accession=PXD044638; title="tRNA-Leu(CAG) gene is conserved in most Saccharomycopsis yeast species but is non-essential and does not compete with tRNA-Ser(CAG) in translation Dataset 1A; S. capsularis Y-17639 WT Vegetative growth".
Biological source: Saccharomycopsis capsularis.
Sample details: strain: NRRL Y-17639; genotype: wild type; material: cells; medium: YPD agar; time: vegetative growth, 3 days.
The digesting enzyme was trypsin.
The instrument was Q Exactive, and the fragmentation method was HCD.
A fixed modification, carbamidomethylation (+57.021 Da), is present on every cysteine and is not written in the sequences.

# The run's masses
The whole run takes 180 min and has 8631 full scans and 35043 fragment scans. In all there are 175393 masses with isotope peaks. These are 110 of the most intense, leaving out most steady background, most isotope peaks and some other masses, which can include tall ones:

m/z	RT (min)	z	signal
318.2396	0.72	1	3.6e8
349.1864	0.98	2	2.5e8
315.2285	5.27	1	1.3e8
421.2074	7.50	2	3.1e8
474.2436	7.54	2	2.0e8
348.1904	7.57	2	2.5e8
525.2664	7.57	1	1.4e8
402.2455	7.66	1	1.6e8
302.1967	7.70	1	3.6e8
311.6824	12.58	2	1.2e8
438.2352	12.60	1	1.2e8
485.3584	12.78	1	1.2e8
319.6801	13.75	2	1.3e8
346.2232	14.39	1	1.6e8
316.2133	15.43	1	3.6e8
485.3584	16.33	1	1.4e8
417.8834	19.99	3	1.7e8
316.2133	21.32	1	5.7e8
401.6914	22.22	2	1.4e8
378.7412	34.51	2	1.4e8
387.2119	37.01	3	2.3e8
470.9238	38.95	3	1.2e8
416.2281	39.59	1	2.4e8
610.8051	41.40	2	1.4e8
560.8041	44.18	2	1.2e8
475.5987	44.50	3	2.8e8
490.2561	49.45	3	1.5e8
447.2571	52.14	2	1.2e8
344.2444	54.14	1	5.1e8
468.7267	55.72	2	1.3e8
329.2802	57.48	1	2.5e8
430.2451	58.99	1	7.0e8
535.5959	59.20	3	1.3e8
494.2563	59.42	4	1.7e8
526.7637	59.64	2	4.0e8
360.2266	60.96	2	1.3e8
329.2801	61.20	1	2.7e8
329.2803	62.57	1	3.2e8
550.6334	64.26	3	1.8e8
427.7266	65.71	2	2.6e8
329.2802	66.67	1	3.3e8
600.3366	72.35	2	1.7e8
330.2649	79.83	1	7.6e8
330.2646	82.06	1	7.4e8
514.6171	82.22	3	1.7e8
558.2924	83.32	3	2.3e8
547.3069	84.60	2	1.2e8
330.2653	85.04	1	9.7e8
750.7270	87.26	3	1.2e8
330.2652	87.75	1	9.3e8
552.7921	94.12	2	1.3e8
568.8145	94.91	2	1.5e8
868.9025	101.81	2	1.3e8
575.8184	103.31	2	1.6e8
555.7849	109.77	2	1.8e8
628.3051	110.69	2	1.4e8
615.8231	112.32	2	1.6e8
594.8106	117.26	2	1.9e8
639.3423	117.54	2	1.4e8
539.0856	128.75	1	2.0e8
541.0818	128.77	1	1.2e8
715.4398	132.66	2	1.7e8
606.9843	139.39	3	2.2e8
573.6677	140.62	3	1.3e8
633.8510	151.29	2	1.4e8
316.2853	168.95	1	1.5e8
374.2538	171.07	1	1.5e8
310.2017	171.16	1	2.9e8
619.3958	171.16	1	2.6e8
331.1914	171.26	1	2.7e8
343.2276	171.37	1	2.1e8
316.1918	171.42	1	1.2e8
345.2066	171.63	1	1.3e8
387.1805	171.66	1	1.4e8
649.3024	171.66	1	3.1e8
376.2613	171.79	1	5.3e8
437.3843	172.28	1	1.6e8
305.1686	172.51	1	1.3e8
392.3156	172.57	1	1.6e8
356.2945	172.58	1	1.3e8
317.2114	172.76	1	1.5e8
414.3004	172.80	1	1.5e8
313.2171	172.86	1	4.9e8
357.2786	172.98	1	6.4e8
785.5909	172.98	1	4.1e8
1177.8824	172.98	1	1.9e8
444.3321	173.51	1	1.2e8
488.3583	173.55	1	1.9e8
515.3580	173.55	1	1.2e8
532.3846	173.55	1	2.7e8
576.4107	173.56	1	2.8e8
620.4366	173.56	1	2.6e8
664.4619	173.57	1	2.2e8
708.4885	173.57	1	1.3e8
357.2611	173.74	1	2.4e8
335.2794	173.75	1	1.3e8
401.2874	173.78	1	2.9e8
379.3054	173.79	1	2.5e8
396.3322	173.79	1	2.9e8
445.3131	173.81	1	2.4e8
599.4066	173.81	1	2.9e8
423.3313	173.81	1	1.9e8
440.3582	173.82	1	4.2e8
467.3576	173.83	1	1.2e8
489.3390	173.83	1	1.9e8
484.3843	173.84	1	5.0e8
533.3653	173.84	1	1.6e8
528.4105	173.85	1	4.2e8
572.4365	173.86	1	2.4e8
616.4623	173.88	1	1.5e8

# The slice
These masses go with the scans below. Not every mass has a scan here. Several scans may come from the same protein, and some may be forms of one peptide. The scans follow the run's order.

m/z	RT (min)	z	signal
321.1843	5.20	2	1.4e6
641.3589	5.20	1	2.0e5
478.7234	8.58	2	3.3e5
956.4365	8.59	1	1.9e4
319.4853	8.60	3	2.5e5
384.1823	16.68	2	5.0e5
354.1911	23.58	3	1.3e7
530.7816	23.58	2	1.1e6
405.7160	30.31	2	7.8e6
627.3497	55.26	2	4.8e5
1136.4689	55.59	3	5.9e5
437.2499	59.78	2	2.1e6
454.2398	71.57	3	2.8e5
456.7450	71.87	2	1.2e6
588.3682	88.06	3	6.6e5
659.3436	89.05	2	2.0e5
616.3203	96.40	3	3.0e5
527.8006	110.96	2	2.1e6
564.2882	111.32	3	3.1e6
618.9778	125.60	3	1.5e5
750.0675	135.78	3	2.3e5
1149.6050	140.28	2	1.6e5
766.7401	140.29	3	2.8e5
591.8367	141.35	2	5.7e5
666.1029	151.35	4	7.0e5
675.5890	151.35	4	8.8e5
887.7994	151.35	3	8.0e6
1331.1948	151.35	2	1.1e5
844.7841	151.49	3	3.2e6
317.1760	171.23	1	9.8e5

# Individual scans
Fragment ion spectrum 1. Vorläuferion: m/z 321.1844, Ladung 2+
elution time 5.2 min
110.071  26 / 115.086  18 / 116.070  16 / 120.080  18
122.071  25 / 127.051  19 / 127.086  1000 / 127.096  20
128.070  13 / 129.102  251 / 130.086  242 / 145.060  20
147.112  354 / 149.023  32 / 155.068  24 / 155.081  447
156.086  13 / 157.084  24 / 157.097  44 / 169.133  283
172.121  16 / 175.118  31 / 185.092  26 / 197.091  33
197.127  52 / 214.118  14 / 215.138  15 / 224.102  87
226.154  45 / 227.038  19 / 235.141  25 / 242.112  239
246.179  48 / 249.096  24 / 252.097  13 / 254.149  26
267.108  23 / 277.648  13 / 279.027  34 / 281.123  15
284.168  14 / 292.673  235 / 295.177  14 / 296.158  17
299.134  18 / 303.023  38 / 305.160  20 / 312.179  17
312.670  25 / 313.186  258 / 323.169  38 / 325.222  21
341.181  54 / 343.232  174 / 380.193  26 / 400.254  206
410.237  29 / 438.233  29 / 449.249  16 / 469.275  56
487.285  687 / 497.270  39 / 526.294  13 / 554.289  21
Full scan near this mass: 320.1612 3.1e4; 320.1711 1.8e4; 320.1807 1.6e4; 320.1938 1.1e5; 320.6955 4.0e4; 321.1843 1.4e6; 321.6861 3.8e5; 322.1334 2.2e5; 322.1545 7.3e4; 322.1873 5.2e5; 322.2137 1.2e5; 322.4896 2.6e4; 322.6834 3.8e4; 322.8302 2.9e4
Possible sequences:
1. GPSGPVK: 99%
Source protein: Histone H1 (DASC09_015890, A0AAV5QHY9, Saccharomycopsis crataegensis)
Peaks accounted for: 127.051 [int(SG-18)], 127.086 [a2], 129.102 [y1-18], 130.086 [y1-17], 145.060 [int(SG)], 147.112 [y1], 155.081 [b2], 156.086 [b2 isotope], 157.097 [int(PS-28)], 169.133 [int(PV-28)], 185.092 [int(PS)], 197.127 [int(PV)], 214.118 [a3], 224.102 [b3-18], 235.141 [y5-18^2+], 242.112 [b3], 246.179 [y2], 254.149 [int(GPV)], 281.123 [b4-18], 292.673 [y6^2+], 299.134 [b4], 312.179 [p-18^2+], 312.670 [p-17^2+], 325.222 [y3-18], 341.181 [int(SGPV)], 343.232 [y3], 400.254 [y4], 438.233 [int(PSGPV)], 469.275 [y5-18], 487.285 [y5]

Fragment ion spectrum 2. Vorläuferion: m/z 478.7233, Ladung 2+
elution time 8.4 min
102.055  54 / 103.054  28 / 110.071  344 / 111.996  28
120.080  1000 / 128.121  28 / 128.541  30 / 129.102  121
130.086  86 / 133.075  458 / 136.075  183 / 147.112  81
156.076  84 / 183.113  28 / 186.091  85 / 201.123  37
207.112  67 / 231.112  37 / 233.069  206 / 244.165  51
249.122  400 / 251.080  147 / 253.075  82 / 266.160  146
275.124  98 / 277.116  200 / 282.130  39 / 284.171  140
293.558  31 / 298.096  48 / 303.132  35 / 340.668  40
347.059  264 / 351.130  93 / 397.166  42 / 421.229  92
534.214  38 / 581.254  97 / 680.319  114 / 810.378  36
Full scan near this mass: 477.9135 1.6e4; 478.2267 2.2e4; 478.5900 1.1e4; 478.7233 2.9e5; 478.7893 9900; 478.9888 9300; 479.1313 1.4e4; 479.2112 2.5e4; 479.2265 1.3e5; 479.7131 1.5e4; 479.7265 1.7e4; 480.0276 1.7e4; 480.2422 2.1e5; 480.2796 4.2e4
Possible sequences:
1. FEVCHHK: 95%
Source protein: Alpha-mannosidase (DASC09_052720, A0AAV5QSU6, Saccharomycopsis crataegensis)
Peaks accounted for: 102.055 [imm(E)], 110.071 [imm(H)], 120.080 [imm(F)], 129.102 [y1-18], 130.086 [y1-17], 147.112 [y1], 249.122 [a2], 266.160 [y2-18], 275.124 [int(HH)], 277.116 [b2], 284.171 [y2], 298.096 [int(CH)], 340.668 [y5^2+], 397.166 [int(VCH)], 421.229 [y3], 581.254 [y4], 680.319 [y5]

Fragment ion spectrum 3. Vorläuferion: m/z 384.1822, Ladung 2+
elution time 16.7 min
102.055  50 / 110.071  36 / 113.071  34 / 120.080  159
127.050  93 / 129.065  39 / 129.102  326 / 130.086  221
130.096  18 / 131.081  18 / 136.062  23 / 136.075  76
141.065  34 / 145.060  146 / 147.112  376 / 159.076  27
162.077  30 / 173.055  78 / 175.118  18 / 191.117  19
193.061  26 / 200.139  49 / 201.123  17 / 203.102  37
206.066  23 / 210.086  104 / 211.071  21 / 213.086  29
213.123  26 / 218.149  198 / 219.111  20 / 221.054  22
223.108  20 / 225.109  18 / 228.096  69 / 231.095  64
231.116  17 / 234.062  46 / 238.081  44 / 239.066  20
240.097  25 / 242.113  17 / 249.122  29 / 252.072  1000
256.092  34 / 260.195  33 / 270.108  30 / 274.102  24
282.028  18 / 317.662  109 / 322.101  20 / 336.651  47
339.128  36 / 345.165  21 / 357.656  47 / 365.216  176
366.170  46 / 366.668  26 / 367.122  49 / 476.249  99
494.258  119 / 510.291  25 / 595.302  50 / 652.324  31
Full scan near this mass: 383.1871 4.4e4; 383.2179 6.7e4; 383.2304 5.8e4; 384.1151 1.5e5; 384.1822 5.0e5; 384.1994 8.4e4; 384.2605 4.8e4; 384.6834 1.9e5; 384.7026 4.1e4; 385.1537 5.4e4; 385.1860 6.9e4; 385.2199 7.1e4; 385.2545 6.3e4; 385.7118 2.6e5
Possible sequences:
1. DGTEFAK: 99%
Source protein: glycerol kinase (DASC09_035780, A0AAV5QQ15, Saccharomycopsis crataegensis)
Peaks accounted for: 102.055 [imm(E)], 120.080 [imm(F)], 129.102 [y1-18], 130.086 [y1-17], 145.060 [a2], 147.112 [y1], 173.055 [b2], 200.139 [y2-18], 201.123 [y2-17], 218.149 [y2], 256.092 [b3-18], 274.102 [b3], 317.662 [y6-18^2+], 365.216 [y3], 476.249 [y4-18], 494.258 [y4], 595.302 [y5], 652.324 [y6]

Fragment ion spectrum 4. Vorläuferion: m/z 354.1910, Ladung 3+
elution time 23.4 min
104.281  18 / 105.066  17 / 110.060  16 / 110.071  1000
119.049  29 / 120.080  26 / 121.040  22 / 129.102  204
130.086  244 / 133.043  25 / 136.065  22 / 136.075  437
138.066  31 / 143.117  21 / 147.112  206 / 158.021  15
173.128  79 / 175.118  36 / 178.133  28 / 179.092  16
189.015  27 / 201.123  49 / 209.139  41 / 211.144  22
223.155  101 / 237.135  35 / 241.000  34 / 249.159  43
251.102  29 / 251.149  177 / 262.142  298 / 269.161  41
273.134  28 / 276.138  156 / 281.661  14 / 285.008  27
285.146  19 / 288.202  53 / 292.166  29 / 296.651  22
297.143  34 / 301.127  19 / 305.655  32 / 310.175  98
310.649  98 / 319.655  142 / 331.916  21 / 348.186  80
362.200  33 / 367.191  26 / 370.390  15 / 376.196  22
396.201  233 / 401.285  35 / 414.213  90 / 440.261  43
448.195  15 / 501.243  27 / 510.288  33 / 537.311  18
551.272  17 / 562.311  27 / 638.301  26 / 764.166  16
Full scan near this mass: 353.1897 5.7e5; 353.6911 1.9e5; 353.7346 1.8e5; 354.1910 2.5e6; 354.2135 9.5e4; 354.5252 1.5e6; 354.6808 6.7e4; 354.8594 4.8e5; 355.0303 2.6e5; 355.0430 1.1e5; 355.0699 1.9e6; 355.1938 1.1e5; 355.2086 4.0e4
Possible sequences:
1. HLYHSLYK: 99%
Source protein: Ribosomal protein L19 (DASC09_034210, A0AAV5QN92, Saccharomycopsis crataegensis)
Peaks accounted for: 110.071 [imm(H)], 129.102 [y1-18], 130.086 [y1-17], 136.075 [imm(Y)], 147.112 [y1], 173.128 [int(SL-28)], 201.123 [int(SL)], 223.155 [a2], 251.149 [b2], 273.134 [int(YH-28)], 276.138 [b4^2+], 292.166 [y2-18], 301.127 [int(YH)], 310.175 [y2], 310.649 [b5-18^2+], 319.655 [b5^2+], 348.186 [p-18^3+], 367.191 [b6-18^2+], 376.196 [b6^2+], 396.201 [b3-18], 414.213 [b3], 501.243 [int(LYHS)], 510.288 [y4], 551.272 [b4], 638.301 [b5]

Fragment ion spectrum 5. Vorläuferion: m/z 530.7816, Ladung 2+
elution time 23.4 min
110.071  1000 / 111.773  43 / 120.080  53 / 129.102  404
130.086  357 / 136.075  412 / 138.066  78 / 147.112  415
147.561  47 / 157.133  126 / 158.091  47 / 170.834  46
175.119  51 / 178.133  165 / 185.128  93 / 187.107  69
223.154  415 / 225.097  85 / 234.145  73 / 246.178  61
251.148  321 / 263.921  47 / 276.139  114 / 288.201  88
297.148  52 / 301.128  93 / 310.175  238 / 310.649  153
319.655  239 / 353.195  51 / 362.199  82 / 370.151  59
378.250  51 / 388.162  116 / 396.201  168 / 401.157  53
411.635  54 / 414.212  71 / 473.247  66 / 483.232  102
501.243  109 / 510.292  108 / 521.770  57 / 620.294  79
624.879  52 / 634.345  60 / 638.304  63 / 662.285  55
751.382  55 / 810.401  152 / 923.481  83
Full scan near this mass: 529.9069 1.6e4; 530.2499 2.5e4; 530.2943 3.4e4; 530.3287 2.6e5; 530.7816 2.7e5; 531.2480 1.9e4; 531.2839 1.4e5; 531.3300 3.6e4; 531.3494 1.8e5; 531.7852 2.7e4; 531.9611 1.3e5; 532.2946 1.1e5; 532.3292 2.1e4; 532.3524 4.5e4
Same neutral mass as scan 4, in a different charge state and at about the same time. Shared peaks include that scan's b2, b3, b4^2+, b5, b5^2+, y1, y2 and y4.
Possible sequences:
1. HLYHSLYK: 99%
Source protein: Ribosomal protein L19 (DASC09_034210, A0AAV5QN92, Saccharomycopsis crataegensis)
Peaks accounted for: 110.071 [imm(H)], 129.102 [y1-18], 130.086 [y1-17], 136.075 [imm(Y)], 147.112 [y1], 223.154 [a2], 225.097 [int(HS)], 251.148 [b2], 276.139 [b4^2+], 301.128 [int(YH)], 310.175 [y2], 310.649 [b5-18^2+], 319.655 [b5^2+], 370.151 [int(YHS-18)], 388.162 [int(YHS)], 396.201 [b3-18], 414.212 [b3], 501.243 [int(LYHS)], 510.292 [y4], 521.770 [p-18^2+], 620.294 [b5-18], 638.304 [b5], 751.382 [b6], 810.401 [y6], 923.481 [y7]

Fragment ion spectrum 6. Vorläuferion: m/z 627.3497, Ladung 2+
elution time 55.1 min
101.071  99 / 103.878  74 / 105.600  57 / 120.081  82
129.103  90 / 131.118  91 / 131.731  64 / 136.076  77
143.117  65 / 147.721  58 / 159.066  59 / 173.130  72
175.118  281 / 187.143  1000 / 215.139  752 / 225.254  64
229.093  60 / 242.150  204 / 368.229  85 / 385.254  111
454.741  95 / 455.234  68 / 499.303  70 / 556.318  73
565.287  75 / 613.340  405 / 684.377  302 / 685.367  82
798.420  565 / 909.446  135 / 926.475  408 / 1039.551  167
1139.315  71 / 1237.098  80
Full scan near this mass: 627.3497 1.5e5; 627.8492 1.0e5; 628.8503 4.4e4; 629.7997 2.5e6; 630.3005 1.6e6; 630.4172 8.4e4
Possible sequences:
1. TLIQNAGGNPIR: 99%
Source protein: T-complex protein 1 subunit gamma (DASC09_051860, A0AAV5QTI2, Saccharomycopsis crataegensis)
Peaks accounted for: 101.071 [imm(Q)], 175.118 [y1], 187.143 [a2], 215.139 [b2], 229.093 [int(GGN)], 242.150 [int(IQ)], 368.229 [y3-17], 385.254 [y3], 455.234 [y9-17^2+], 499.303 [y4], 556.318 [y5], 613.340 [y6], 684.377 [y7], 798.420 [y8], 909.446 [y9-17], 926.475 [y9]

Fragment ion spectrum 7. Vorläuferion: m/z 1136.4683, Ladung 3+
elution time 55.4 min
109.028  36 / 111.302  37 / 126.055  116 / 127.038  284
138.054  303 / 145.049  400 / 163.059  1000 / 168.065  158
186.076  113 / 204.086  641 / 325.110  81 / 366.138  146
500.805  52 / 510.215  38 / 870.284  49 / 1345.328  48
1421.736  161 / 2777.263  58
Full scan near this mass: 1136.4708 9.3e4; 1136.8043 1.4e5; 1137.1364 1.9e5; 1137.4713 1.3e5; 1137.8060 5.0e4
Possible sequences: no confident match

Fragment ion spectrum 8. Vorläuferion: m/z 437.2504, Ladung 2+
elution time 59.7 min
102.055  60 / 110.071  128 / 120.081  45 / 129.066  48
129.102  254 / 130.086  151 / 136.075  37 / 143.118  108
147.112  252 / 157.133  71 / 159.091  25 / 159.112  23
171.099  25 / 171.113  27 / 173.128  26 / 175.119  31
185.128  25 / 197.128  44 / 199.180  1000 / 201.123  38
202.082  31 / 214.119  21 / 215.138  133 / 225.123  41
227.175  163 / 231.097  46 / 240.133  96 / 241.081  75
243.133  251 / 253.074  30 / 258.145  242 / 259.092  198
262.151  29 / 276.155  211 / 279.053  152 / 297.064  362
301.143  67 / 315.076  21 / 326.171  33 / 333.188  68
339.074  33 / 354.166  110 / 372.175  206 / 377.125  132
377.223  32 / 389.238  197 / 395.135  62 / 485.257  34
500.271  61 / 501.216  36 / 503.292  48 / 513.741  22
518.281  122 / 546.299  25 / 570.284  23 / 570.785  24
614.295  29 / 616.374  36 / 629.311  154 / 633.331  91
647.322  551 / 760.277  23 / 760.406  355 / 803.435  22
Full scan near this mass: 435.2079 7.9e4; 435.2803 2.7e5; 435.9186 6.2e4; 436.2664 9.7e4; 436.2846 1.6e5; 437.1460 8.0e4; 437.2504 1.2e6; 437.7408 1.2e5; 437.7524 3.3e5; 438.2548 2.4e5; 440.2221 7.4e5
Possible sequences:
1. LLEELEK: 50%
2. IIEEIEK: 50%
Source protein: Condensin subunit (DASC09_032120, A0AAV5QMX5, Saccharomycopsis crataegensis)
Peaks accounted for, taking the likeliest candidate: 102.055 [imm(E)], 129.102 [y1-18], 130.086 [y1-17], 147.112 [y1], 199.180 [a2], 215.138 [int(LE-28)], 225.123 [int(LE-18)], 227.175 [b2], 231.097 [int(EE-28)], 241.081 [int(EE-18)], 243.133 [int(LE)], 258.145 [y2-18], 259.092 [int(EE)], 276.155 [y2], 354.166 [int(LEE-18)], 372.175 [int(LEE)], 389.238 [y3], 485.257 [b4], 500.271 [y4-18], 501.216 [int(EELE)], 518.281 [y4], 629.311 [y5-18], 647.322 [y5], 760.406 [y6]

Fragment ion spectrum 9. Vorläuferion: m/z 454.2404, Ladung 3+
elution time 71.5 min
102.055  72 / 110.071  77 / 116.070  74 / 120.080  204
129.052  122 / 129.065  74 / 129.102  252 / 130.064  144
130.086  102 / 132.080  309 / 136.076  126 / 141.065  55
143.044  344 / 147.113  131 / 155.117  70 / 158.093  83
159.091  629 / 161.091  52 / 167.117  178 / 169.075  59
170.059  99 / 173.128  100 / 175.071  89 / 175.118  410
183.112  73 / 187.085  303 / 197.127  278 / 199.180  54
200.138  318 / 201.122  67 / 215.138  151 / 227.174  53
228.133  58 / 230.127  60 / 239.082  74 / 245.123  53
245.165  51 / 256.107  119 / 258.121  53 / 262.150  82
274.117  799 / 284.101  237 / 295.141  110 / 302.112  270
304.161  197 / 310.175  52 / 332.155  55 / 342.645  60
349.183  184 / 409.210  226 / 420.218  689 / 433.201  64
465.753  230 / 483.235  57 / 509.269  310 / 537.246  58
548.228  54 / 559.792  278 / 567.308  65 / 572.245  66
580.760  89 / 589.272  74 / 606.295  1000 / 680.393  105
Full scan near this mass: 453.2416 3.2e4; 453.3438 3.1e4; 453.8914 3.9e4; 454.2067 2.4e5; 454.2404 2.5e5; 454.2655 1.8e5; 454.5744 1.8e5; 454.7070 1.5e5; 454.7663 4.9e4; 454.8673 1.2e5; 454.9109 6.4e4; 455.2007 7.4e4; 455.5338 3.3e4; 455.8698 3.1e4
Possible sequences: no reliable match

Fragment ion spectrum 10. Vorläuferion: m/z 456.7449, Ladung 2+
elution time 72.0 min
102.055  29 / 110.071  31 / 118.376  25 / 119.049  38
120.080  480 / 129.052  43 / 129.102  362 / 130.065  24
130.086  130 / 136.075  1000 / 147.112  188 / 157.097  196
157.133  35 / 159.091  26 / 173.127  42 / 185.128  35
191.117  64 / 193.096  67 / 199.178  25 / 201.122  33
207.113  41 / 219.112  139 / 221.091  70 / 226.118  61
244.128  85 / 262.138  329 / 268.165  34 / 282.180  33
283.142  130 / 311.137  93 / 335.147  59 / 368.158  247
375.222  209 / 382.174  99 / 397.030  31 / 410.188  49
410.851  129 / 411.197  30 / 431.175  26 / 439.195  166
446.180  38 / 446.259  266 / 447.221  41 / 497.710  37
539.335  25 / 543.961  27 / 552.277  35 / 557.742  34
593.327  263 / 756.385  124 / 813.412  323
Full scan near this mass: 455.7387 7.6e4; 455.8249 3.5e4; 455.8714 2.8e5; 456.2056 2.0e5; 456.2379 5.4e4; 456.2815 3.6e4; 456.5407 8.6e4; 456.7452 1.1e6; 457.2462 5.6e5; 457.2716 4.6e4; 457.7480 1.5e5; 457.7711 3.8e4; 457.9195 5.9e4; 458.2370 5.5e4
Possible sequences:
1. VGYFALDK: 99%
Source protein: glutamine--tRNA ligase (DASC09_044010, A0AAV5QQR1, Saccharomycopsis crataegensis)
Peaks accounted for: 120.080 [imm(F)], 129.102 [a2], 130.086 [y1-17], 136.075 [imm(Y)], 147.112 [y1], 157.097 [b2], 157.133 [int(AL-28)], 185.128 [int(AL)], 191.117 [int(FA-28)], 193.096 [int(GY-28)], 219.112 [int(FA)], 221.091 [int(GY)], 244.128 [y2-18], 262.138 [y2], 283.142 [int(YF-28)], 311.137 [int(YF)], 368.158 [int(GYF)], 375.222 [y3], 382.174 [int(YFA)], 439.195 [int(GYFA)], 446.259 [y4], 447.221 [int(FALD)], 593.327 [y5], 756.385 [y6], 813.412 [y7]

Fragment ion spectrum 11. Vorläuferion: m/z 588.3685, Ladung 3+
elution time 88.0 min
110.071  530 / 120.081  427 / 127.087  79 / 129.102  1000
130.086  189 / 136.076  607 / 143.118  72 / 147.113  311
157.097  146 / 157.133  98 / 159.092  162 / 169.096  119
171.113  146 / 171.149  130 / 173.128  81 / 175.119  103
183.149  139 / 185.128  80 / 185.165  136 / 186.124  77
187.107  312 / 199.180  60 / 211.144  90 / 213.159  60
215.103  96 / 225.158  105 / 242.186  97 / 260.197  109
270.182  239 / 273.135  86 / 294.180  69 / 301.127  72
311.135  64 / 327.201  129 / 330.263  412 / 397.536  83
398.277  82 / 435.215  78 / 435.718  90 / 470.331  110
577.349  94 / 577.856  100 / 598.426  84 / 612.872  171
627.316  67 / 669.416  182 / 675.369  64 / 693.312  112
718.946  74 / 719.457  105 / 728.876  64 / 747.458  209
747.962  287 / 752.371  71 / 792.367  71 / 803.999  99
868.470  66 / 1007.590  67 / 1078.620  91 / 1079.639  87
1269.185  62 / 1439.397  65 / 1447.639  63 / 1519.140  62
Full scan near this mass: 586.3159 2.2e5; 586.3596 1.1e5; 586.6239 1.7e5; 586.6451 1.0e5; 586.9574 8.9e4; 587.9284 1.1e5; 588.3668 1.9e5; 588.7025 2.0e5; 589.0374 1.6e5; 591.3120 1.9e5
Possible sequences:
1. GVIGVIAGGGRIDKPLLK: 99%
Source protein: Ribosomal 60S subunit protein L2B (DASC09_063810, A0AAV5QVW7, Saccharomycopsis crataegensis)
Peaks accounted for: 129.102 [a2], 130.086 [y1-17], 147.113 [y1], 157.097 [b2], 242.186 [a3], 260.197 [y2], 270.182 [b3], 327.201 [b4], 470.331 [y4], 577.349 [y11^2+], 598.426 [y5], 612.872 [y12^2+], 669.416 [y13^2+], 718.946 [y14^2+], 747.458 [y15^2+], 747.962 [y15^2+ isotope], 803.999 [y16^2+], 1079.639 [y10-17]

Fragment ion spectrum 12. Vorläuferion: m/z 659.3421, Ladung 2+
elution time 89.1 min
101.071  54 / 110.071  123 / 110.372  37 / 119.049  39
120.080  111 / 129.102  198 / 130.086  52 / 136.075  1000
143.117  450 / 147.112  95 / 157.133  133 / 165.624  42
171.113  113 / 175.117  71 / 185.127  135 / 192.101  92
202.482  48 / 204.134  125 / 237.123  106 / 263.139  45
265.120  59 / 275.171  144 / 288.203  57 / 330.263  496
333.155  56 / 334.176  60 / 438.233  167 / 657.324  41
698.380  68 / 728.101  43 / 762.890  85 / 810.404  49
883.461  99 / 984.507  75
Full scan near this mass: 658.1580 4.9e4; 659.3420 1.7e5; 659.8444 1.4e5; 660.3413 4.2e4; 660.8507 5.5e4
Possible sequences:
1. GIYTGQFIYAGK: 99%
Source protein: Ribosomal 60S subunit protein L2B (DASC09_063810, A0AAV5QVW7, Saccharomycopsis crataegensis)
Peaks accounted for: 101.071 [imm(Q)], 120.080 [imm(F)], 129.102 [y1-18], 130.086 [y1-17], 136.075 [imm(Y)], 143.117 [a2], 147.112 [y1], 171.113 [b2], 204.134 [y2], 275.171 [y3], 333.155 [int(GQF)], 334.176 [b3], 438.233 [y4], 698.380 [y6], 883.461 [y8], 984.507 [y9]

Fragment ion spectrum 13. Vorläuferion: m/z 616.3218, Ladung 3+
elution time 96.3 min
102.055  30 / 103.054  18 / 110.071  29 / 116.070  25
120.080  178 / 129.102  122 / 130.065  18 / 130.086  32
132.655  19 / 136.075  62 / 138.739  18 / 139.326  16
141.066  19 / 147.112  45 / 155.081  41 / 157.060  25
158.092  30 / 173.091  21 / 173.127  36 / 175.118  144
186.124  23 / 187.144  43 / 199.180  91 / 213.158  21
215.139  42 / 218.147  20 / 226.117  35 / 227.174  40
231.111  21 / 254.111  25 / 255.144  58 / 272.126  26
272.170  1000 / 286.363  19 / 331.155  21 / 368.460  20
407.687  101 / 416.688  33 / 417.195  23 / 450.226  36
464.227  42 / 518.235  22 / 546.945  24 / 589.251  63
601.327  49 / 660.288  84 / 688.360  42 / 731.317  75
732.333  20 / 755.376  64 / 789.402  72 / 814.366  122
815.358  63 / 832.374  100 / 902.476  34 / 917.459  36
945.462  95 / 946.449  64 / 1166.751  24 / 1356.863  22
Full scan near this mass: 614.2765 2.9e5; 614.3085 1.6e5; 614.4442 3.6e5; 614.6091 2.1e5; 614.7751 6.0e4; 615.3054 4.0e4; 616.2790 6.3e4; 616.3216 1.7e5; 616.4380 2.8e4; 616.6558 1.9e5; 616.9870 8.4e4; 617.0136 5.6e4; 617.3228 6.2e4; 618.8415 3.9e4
Possible sequences:
1. RTDSEAATLLTSTIDPR: 99%
Source protein: Isocitrate lyase (DASC09_003340, A0AAV5QE71, Saccharomycopsis crataegensis)
Peaks accounted for: 102.055 [imm(E)], 155.081 [int(AT-18)], 158.092 [y1-17], 173.091 [int(AT)], 175.118 [y1], 187.144 [int(TL-28)], 199.180 [int(LL-28)], 215.139 [int(TL)], 227.174 [int(LL)], 255.144 [y2-17], 272.170 [y2], 407.687 [b8-18^2+], 416.688 [b8^2+], 417.195 [int(STID)], 464.227 [b9-18^2+], 589.251 [b5], 601.327 [y5], 660.288 [b6], 688.360 [y6], 731.317 [b7], 789.402 [y7], 814.366 [b8-18], 815.358 [b8-17], 832.374 [b8], 902.476 [y8], 917.459 [a9], 945.462 [b9]

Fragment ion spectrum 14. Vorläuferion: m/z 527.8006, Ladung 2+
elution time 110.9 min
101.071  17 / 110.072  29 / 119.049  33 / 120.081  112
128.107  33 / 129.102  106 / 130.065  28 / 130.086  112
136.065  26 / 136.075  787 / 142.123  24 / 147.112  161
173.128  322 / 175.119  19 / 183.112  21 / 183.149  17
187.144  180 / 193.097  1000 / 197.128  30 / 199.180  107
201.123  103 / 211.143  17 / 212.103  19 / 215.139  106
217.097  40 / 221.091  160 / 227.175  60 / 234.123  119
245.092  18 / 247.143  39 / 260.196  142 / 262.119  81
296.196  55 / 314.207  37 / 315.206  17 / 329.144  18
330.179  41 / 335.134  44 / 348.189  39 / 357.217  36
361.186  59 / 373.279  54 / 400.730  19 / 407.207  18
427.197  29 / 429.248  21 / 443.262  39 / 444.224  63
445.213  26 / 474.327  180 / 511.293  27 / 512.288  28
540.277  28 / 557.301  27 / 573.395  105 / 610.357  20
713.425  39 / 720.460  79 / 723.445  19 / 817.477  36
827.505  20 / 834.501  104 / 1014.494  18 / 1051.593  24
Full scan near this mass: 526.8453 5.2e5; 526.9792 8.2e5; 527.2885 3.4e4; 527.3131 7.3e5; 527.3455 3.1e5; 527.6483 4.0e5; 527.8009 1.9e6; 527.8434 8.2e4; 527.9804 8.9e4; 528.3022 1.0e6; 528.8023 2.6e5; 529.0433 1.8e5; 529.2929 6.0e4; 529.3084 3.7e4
Possible sequences:
1. GYNFVTLLK: 99%
Source protein: Adenylyl cyclase-associated protein (DASC09_021030, A0AAV5QJ28, Saccharomycopsis crataegensis)
Peaks accounted for: 120.081 [imm(F)], 129.102 [y1-18], 130.086 [y1-17], 136.075 [imm(Y)], 147.112 [y1], 173.128 [int(VT-28)], 183.112 [int(VT-18)], 187.144 [int(TL-28)], 193.097 [a2], 197.128 [int(TL-18)], 199.180 [int(LL-28)], 201.123 [int(VT)], 215.139 [int(TL)], 221.091 [b2], 227.175 [int(LL)], 234.123 [int(NF-28)], 247.143 [int(FV)], 260.196 [y2], 262.119 [int(NF)], 296.196 [int(VTL-18)], 314.207 [int(VTL)], 330.179 [int(FVT-18)], 335.134 [b3], 348.189 [int(FVT)], 361.186 [int(NFV)], 373.279 [y3], 474.327 [y4], 573.395 [y5], 720.460 [y6], 817.477 [y7-17], 834.501 [y7]

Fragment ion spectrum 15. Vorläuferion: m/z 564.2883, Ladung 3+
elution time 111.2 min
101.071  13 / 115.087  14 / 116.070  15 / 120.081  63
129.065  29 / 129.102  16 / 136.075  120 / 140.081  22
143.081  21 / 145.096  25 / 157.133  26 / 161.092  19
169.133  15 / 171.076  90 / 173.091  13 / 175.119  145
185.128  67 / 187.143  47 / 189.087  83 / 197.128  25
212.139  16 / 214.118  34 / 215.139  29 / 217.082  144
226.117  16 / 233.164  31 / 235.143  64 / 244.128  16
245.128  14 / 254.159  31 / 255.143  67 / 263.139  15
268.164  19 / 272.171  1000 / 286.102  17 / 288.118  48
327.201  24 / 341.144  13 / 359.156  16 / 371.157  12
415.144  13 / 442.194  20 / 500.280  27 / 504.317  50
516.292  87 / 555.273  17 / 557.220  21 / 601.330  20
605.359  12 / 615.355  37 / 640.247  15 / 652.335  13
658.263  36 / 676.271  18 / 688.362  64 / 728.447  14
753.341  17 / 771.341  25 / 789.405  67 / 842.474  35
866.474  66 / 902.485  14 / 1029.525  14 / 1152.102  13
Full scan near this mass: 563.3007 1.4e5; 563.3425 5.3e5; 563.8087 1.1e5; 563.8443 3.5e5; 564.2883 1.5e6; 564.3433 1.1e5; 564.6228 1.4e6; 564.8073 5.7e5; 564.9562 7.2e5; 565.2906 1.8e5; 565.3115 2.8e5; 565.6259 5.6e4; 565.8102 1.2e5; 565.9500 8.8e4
Relative to scan 13, this peptide measures about 156.10 Da lighter. The peaks in common include scan 13's y1, y2, y5, y6, y7 and y8. Shifted by that mass: scan 13's b8 to 676.271 (b7 here).
Possible sequences:
1. TDSEAATLLTSTIDPR: 99%
Source protein: Isocitrate lyase (DASC09_003340, A0AAV5QE71, Saccharomycopsis crataegensis)
Peaks accounted for: 115.087 [int(AA-28)], 143.081 [int(AA)], 145.096 [int(AT-28)], 173.091 [int(AT)], 175.119 [y1], 187.143 [int(TL-28)], 189.087 [a2], 197.128 [int(TL-18)], 215.139 [int(TL)], 217.082 [b2], 226.117 [int(AAT-18)], 244.128 [int(AAT)], 254.159 [y2-18], 255.143 [y2-17], 272.171 [y2], 286.102 [b3-18], 288.118 [int(SEA)], 359.156 [int(SEAA)], 415.144 [b4-18], 500.280 [y4], 557.220 [b6-18], 601.330 [y5], 658.263 [b7-18], 676.271 [b7], 688.362 [y6], 771.341 [b8-18], 789.405 [y7], 902.485 [y8]

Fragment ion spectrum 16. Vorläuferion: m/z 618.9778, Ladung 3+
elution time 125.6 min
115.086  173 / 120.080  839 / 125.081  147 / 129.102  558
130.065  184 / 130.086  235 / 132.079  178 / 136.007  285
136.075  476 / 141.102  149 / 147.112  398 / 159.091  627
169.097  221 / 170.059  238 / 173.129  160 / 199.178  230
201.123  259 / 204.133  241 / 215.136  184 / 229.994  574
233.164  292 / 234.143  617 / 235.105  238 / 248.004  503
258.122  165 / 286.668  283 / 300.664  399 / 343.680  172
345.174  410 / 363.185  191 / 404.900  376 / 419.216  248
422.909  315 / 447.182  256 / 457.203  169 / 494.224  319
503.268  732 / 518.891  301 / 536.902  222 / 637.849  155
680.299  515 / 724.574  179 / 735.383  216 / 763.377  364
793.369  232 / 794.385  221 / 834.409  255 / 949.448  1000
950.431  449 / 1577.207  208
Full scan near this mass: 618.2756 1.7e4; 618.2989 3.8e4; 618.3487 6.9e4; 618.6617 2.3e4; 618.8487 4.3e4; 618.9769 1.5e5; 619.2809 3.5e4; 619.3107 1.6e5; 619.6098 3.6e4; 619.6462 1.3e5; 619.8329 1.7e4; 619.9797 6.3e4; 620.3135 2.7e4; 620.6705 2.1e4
Possible sequences:
1. GRAFAPYADLIWMESK: 99%
Source protein: Isocitrate lyase (DASC09_003340, A0AAV5QE71, Saccharomycopsis crataegensis)
Peaks accounted for: 120.080 [imm(F)], 129.102 [y1-18], 130.086 [y1-17], 136.075 [imm(Y)], 141.102 [int(AP-28)], 147.112 [y1], 159.091 [imm(W)], 169.097 [int(AP)], 234.143 [y2], 235.105 [int(YA)], 300.664 [b6^2+], 345.174 [y3-18], 363.185 [y3], 447.182 [int(PYAD)], 494.224 [y4], 503.268 [b5], 680.299 [y5], 763.377 [b7], 949.448 [b9]

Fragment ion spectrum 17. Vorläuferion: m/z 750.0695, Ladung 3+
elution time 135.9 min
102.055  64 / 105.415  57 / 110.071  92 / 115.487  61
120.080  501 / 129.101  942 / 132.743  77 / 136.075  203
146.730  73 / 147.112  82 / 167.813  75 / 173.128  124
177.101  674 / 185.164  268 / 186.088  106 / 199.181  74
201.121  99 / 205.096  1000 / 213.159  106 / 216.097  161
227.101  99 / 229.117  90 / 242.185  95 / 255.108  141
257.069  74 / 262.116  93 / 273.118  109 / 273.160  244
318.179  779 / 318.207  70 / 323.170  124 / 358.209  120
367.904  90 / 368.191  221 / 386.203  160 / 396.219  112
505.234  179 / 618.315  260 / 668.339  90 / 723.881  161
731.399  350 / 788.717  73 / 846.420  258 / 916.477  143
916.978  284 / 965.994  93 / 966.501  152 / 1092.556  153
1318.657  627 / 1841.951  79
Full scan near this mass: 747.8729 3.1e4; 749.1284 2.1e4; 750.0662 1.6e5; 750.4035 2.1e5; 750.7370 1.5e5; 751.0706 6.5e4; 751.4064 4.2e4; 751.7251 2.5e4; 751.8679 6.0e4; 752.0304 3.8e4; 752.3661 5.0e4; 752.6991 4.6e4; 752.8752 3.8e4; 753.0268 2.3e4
Possible sequences:
1. GFLVGGASLKPEFVDIINSRE: 99%
Source protein: Triosephosphate isomerase (DASC09_015520, A0AAV5QHG6, Saccharomycopsis crataegensis)
Peaks accounted for: 102.055 [imm(E)], 120.080 [imm(F)], 173.128 [int(SL-28)], 177.101 [a2], 185.164 [int(LV-28)], 186.088 [int(GGA)], 201.121 [int(SL)], 205.096 [b2], 213.159 [int(LV)], 216.097 [int(GAS)], 227.101 [int(PE)], 229.117 [int(DI)], 242.185 [int(LK)], 273.118 [int(GGAS)], 318.179 [b3], 505.234 [y4], 618.315 [y5], 723.881 [y12^2+], 731.399 [y6], 846.420 [y7], 916.477 [y17^2+], 916.978 [y17^2+ isotope], 1092.556 [y9], 1318.657 [y11]

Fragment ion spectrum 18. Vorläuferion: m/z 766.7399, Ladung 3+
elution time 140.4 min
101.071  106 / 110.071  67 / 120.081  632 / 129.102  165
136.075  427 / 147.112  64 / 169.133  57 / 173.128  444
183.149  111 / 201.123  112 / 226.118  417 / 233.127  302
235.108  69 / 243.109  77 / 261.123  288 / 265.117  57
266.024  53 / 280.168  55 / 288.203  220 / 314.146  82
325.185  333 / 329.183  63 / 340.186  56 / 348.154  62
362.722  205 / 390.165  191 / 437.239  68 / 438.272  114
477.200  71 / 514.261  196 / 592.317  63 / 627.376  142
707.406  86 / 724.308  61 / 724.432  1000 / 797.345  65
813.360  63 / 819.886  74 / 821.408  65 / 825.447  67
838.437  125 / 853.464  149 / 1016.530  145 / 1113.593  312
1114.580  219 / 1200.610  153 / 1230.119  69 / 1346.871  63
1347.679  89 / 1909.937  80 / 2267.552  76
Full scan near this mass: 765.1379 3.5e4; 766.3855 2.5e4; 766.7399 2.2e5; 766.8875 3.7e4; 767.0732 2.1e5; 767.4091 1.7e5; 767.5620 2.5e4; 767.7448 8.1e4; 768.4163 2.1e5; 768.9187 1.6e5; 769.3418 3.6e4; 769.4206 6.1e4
Possible sequences:
1. SIQNAPQVLFSPYEPPLELR: 99%
Source protein: Arp2/3 complex 34 kDa subunit (DASC09_014100, A0AAV5QI73, Saccharomycopsis crataegensis)
Peaks accounted for: 101.071 [imm(Q)], 120.081 [imm(F)], 136.075 [imm(Y)], 173.128 [a2], 201.123 [b2], 226.118 [int(PQ)], 233.127 [int(PY-28)], 235.108 [int(FS)], 243.109 [int(QN)], 261.123 [int(PY)], 288.203 [y2], 314.146 [int(QNA)], 325.185 [int(PQV)], 329.183 [b3], 340.186 [int(PLE)], 348.154 [int(SPY)], 362.722 [y6^2+], 390.165 [int(PYE)], 437.239 [int(EPPL)], 438.272 [int(PQVL)], 514.261 [b5], 627.376 [y5], 707.406 [y6-17], 724.432 [y6], 821.408 [b8-17], 838.437 [b8], 853.464 [y7], 1016.530 [y8], 1113.593 [y9], 1200.610 [y10], 1347.679 [y11]

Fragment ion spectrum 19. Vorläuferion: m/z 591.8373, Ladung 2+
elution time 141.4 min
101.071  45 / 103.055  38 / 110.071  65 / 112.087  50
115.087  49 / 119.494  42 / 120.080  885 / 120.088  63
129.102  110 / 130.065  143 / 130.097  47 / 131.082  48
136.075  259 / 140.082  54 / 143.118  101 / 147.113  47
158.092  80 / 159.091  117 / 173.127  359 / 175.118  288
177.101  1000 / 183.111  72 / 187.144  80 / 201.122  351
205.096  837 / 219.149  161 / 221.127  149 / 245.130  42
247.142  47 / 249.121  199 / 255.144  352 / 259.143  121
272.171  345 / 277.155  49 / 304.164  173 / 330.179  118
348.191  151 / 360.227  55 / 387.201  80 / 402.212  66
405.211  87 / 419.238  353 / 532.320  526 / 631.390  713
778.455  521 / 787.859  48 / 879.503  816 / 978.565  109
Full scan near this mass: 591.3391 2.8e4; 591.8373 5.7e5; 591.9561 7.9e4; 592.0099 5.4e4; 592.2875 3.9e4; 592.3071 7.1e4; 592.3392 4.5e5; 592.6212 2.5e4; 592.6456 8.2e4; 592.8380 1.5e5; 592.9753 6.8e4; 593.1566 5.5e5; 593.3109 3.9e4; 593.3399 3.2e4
Possible sequences:
1. GFVTFVLFPR: 99%
Source protein: Arp2/3 complex 34 kDa subunit (DASC09_014100, A0AAV5QI73, Saccharomycopsis crataegensis)
Peaks accounted for: 112.087 [imm(R-17)], 120.080 [imm(F)], 158.092 [y1-17], 173.127 [int(VT-28)], 175.118 [y1], 177.101 [a2], 183.111 [int(VT-18)], 201.122 [int(VT)], 205.096 [b2], 219.149 [int(FV-28)], 221.127 [int(TF-28)], 247.142 [int(FV)], 249.121 [int(TF)], 255.144 [y2-17], 272.171 [y2], 304.164 [b3], 330.179 [int(FVT-18)], 348.191 [int(FVT)], 360.227 [int(FVL)], 387.201 [b4-18], 402.212 [y3-17], 405.211 [b4], 419.238 [y3], 532.320 [y4], 631.390 [y5], 778.455 [y6], 879.503 [y7], 978.565 [y8]

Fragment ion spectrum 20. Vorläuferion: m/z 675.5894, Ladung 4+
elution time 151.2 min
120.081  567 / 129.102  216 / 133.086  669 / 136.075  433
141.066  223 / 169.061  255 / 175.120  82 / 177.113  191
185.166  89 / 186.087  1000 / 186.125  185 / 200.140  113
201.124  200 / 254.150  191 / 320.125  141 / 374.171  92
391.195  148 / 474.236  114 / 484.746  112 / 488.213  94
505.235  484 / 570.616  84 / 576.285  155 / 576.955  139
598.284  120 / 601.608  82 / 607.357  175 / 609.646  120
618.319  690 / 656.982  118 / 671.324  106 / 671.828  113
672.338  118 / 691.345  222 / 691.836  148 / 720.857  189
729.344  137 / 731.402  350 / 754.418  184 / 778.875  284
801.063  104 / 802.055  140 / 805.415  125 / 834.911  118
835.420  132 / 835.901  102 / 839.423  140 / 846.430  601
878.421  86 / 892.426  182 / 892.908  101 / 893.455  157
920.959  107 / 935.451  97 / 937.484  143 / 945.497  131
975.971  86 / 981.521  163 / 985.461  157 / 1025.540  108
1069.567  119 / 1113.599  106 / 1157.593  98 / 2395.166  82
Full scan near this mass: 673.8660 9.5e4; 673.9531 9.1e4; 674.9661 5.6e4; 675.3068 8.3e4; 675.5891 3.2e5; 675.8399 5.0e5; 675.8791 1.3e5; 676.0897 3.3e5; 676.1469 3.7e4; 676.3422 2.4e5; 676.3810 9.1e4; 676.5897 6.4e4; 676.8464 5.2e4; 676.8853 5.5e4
Possible sequences:
1. ANIDGFLVGGASLKPEFVDIINSRE + a calcium ion in place of two protons (+37.947 Da) (site open): 40%
2. something unlisted: 60%
Source protein: Triosephosphate isomerase (DASC09_015520, A0AAV5QHG6, Saccharomycopsis crataegensis), if the peptide is right
Peaks accounted for: 120.081 [imm(F)], 169.061 [b2-17], 186.087 [b2], 201.124 [int(SL)], 320.125 [int(DGF)], 391.195 [y3], 488.213 [y4-17], 505.235 [y4], 618.319 [y5], 671.324 [p-17^4+], 731.402 [y6], 801.063 [y22^3+], 846.430 [y7], 935.451 [y17^2+], 945.497 [y8], 975.971 [b19-18^2+]

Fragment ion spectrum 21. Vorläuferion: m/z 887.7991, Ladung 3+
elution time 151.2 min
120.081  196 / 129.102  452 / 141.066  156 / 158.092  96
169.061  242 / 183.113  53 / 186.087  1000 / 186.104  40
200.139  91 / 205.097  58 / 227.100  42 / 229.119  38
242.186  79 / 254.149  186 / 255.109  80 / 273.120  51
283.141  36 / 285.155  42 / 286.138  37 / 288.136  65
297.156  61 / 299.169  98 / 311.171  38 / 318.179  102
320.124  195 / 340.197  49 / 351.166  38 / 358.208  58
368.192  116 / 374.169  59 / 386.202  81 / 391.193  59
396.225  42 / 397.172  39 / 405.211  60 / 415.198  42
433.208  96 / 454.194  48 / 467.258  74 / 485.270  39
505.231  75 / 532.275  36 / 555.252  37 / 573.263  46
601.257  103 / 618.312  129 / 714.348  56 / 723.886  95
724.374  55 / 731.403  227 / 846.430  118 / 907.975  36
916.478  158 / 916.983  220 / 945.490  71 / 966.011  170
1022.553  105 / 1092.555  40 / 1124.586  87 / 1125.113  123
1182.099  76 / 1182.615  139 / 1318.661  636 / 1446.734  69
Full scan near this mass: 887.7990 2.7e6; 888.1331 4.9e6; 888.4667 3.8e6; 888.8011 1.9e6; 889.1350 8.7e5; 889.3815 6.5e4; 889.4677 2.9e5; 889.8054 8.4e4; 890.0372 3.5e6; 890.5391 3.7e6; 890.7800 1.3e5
Compared with scan 17, the neutral mass is about 413.19 Da heavier. The peaks in common include that scan's y4, y5, y6, y7, y9, y11, y12^2+ and y17^2+.
Possible sequences:
1. ANIDGFLVGGASLKPEFVDIINSRE: 99%
Source protein: Triosephosphate isomerase (DASC09_015520, A0AAV5QHG6, Saccharomycopsis crataegensis)
Peaks accounted for: 120.081 [imm(F)], 158.092 [a2], 169.061 [b2-17], 186.087 [b2], 205.097 [int(GF)], 227.100 [int(PE)], 229.119 [int(ID)], 242.186 [int(LK)], 273.120 [int(GGAS)], 285.155 [int(VGGA)], 286.138 [int(IDG)], 299.169 [b3], 318.179 [int(GFL)], 320.124 [int(DGF)], 374.169 [y3-17], 391.193 [y3], 397.172 [b4-17], 415.198 [y7-17^2+], 433.208 [int(IDGF)], 454.194 [b5-17], 505.231 [y4], 601.257 [b6-17], 618.312 [y5], 714.348 [b7-17], 723.886 [y12^2+], 731.403 [y6], 846.430 [y7], 907.975 [y17-17^2+], 916.478 [y17^2+], 916.983 [y17^2+ isotope], 945.490 [y8], 966.011 [b19^2+], 1022.553 [b20^2+], 1092.555 [y9], 1124.586 [y21^2+], 1182.099 [y22^2+], 1318.661 [y11], 1446.734 [y12]

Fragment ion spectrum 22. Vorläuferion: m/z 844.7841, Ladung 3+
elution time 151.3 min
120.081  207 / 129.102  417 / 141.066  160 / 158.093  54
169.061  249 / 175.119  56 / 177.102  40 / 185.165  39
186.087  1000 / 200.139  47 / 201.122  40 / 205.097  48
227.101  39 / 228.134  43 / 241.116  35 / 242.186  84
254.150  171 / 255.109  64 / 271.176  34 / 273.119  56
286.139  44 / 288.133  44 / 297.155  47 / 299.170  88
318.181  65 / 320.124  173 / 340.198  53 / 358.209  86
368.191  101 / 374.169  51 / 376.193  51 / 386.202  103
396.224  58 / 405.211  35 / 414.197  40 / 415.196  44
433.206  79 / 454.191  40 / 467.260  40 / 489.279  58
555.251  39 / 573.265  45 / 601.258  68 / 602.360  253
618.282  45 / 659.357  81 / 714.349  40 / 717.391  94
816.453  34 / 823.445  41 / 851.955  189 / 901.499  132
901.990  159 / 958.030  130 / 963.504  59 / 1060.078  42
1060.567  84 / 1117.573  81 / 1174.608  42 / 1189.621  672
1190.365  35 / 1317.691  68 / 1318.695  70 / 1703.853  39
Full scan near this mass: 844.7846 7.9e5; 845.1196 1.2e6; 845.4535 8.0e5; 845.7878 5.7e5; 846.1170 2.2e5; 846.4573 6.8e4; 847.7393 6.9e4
Compared with scan 21, this peptide measures about 129.05 Da lighter. Recurring here: scan 21's b2 and b3. Moved by the same mass: that scan's y4 to 376.193 (y3 here), y5 to 489.279 (y4 here), y6 to 602.360 (y5 here), y7 to 717.391 (y6 here), y8 to 816.453 (y7 here).
Possible sequences:
1. ANIDGFLVGGASLKPEFVDIINSR: 99%
Source protein: Triosephosphate isomerase (DASC09_015520, A0AAV5QHG6, Saccharomycopsis crataegensis)
Peaks accounted for: 120.081 [imm(F)], 158.093 [a2], 169.061 [b2-17], 175.119 [y1], 177.102 [int(GF-28)], 186.087 [b2], 200.139 [int(NI-28)], 201.122 [int(SL)], 205.097 [int(GF)], 227.101 [int(PE)], 228.134 [int(NI)], 242.186 [int(LK)], 271.176 [a3], 273.119 [int(GGAS)], 286.139 [int(IDG)], 299.170 [b3], 318.181 [int(GFL)], 320.124 [int(DGF)], 374.169 [int(PEF)], 376.193 [y3], 386.202 [a4], 414.197 [b4], 433.206 [int(IDGF)], 454.191 [b5-17], 489.279 [y4], 601.258 [b6-17], 602.360 [y5], 618.282 [b6], 659.357 [y11^2+], 714.349 [b7-17], 717.391 [y6], 816.453 [y7], 823.445 [y15^2+], 851.955 [y16^2+], 901.499 [y17^2+], 958.030 [y18^2+], 1060.078 [y20^2+], 1189.621 [y10]

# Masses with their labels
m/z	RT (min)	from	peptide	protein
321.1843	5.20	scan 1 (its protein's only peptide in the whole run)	GPSGPVK	Histone H1 (A0AAV5QHY9) (rests on one peptide)
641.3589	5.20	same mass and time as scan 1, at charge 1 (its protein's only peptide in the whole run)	GPSGPVK	Histone H1 (A0AAV5QHY9) (rests on one peptide)
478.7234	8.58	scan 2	FEVCHHK	Alpha-mannosidase (A0AAV5QSU6)
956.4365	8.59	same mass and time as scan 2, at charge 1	FEVCHHK	Alpha-mannosidase (A0AAV5QSU6)
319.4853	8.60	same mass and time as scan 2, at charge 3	FEVCHHK	Alpha-mannosidase (A0AAV5QSU6)
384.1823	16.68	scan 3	DGTEFAK	glycerol kinase (A0AAV5QQ15)
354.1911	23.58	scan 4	HLYHSLYK	Ribosomal protein L19 (A0AAV5QN92)
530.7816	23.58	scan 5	HLYHSLYK	Ribosomal protein L19 (A0AAV5QN92)
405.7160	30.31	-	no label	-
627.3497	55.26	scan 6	TLIQNAGGNPIR	T-complex protein 1 subunit gamma (A0AAV5QTI2)
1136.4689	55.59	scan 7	no label	-
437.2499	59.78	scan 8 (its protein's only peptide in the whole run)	LLEELEK (I or L uncertain)	Condensin subunit (A0AAV5QMX5) (rests on one peptide)
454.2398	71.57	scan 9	no label	-
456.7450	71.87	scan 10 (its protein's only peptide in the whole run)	VGYFALDK	glutamine--tRNA ligase (A0AAV5QQR1) (rests on one peptide)
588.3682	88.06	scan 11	GVIGVIAGGGRIDKPLLK	Ribosomal 60S subunit protein L2B (A0AAV5QVW7)
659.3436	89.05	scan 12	GIYTGQFIYAGK	Ribosomal 60S subunit protein L2B (A0AAV5QVW7)
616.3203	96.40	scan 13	RTDSEAATLLTSTIDPR	Isocitrate lyase (A0AAV5QE71)
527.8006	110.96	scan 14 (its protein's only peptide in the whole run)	GYNFVTLLK	Adenylyl cyclase-associated protein (A0AAV5QJ28) (rests on one peptide)
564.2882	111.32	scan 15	TDSEAATLLTSTIDPR	Isocitrate lyase (A0AAV5QE71)
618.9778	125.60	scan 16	GRAFAPYADLIWMESK	Isocitrate lyase (A0AAV5QE71)
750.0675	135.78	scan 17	GFLVGGASLKPEFVDIINSRE	Triosephosphate isomerase (A0AAV5QHG6)
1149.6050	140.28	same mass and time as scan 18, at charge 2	SIQNAPQVLFSPYEPPLELR	Arp2/3 complex 34 kDa subunit (A0AAV5QI73)
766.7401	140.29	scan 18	SIQNAPQVLFSPYEPPLELR	Arp2/3 complex 34 kDa subunit (A0AAV5QI73)
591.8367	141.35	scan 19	GFVTFVLFPR	Arp2/3 complex 34 kDa subunit (A0AAV5QI73)
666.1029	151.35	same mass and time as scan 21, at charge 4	ANIDGFLVGGASLKPEFVDIINSRE	Triosephosphate isomerase (A0AAV5QHG6)
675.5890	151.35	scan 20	ANIDGFLVGGASLKPEFVDIINSRE, carrying a calcium ion in place of two protons (+37.947 Da) at an undetermined site (only a guess)	Triosephosphate isomerase (A0AAV5QHG6), if the peptide is right
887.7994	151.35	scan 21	ANIDGFLVGGASLKPEFVDIINSRE	Triosephosphate isomerase (A0AAV5QHG6)
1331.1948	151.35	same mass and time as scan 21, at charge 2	ANIDGFLVGGASLKPEFVDIINSRE	Triosephosphate isomerase (A0AAV5QHG6)
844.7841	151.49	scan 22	ANIDGFLVGGASLKPEFVDIINSR	Triosephosphate isomerase (A0AAV5QHG6)
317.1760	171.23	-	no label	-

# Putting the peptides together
- Scans 11 and 12: 2 peptides of Ribosomal 60S subunit protein L2B (DASC09_063810, A0AAV5QVW7, Saccharomycopsis crataegensis). These scans cover residues 81-92 and 164-181 of its 254 residues.
- Scans 13, 15 and 16: 3 peptides of Isocitrate lyase (DASC09_003340, A0AAV5QE71, Saccharomycopsis crataegensis). These scans cover residues 247-263 and 389-404 of its 548 residues.
- Scans 17, 21 and 22: 3 peptides of Triosephosphate isomerase (DASC09_015520, A0AAV5QHG6, Saccharomycopsis crataegensis). These scans cover residues 227-251 of its 251 residues. Scan 20 may belong here too.
- Scans 18 and 19: 2 peptides of Arp2/3 complex 34 kDa subunit (DASC09_014100, A0AAV5QI73, Saccharomycopsis crataegensis). These scans cover residues 218-237 and 259-268 of its 341 residues.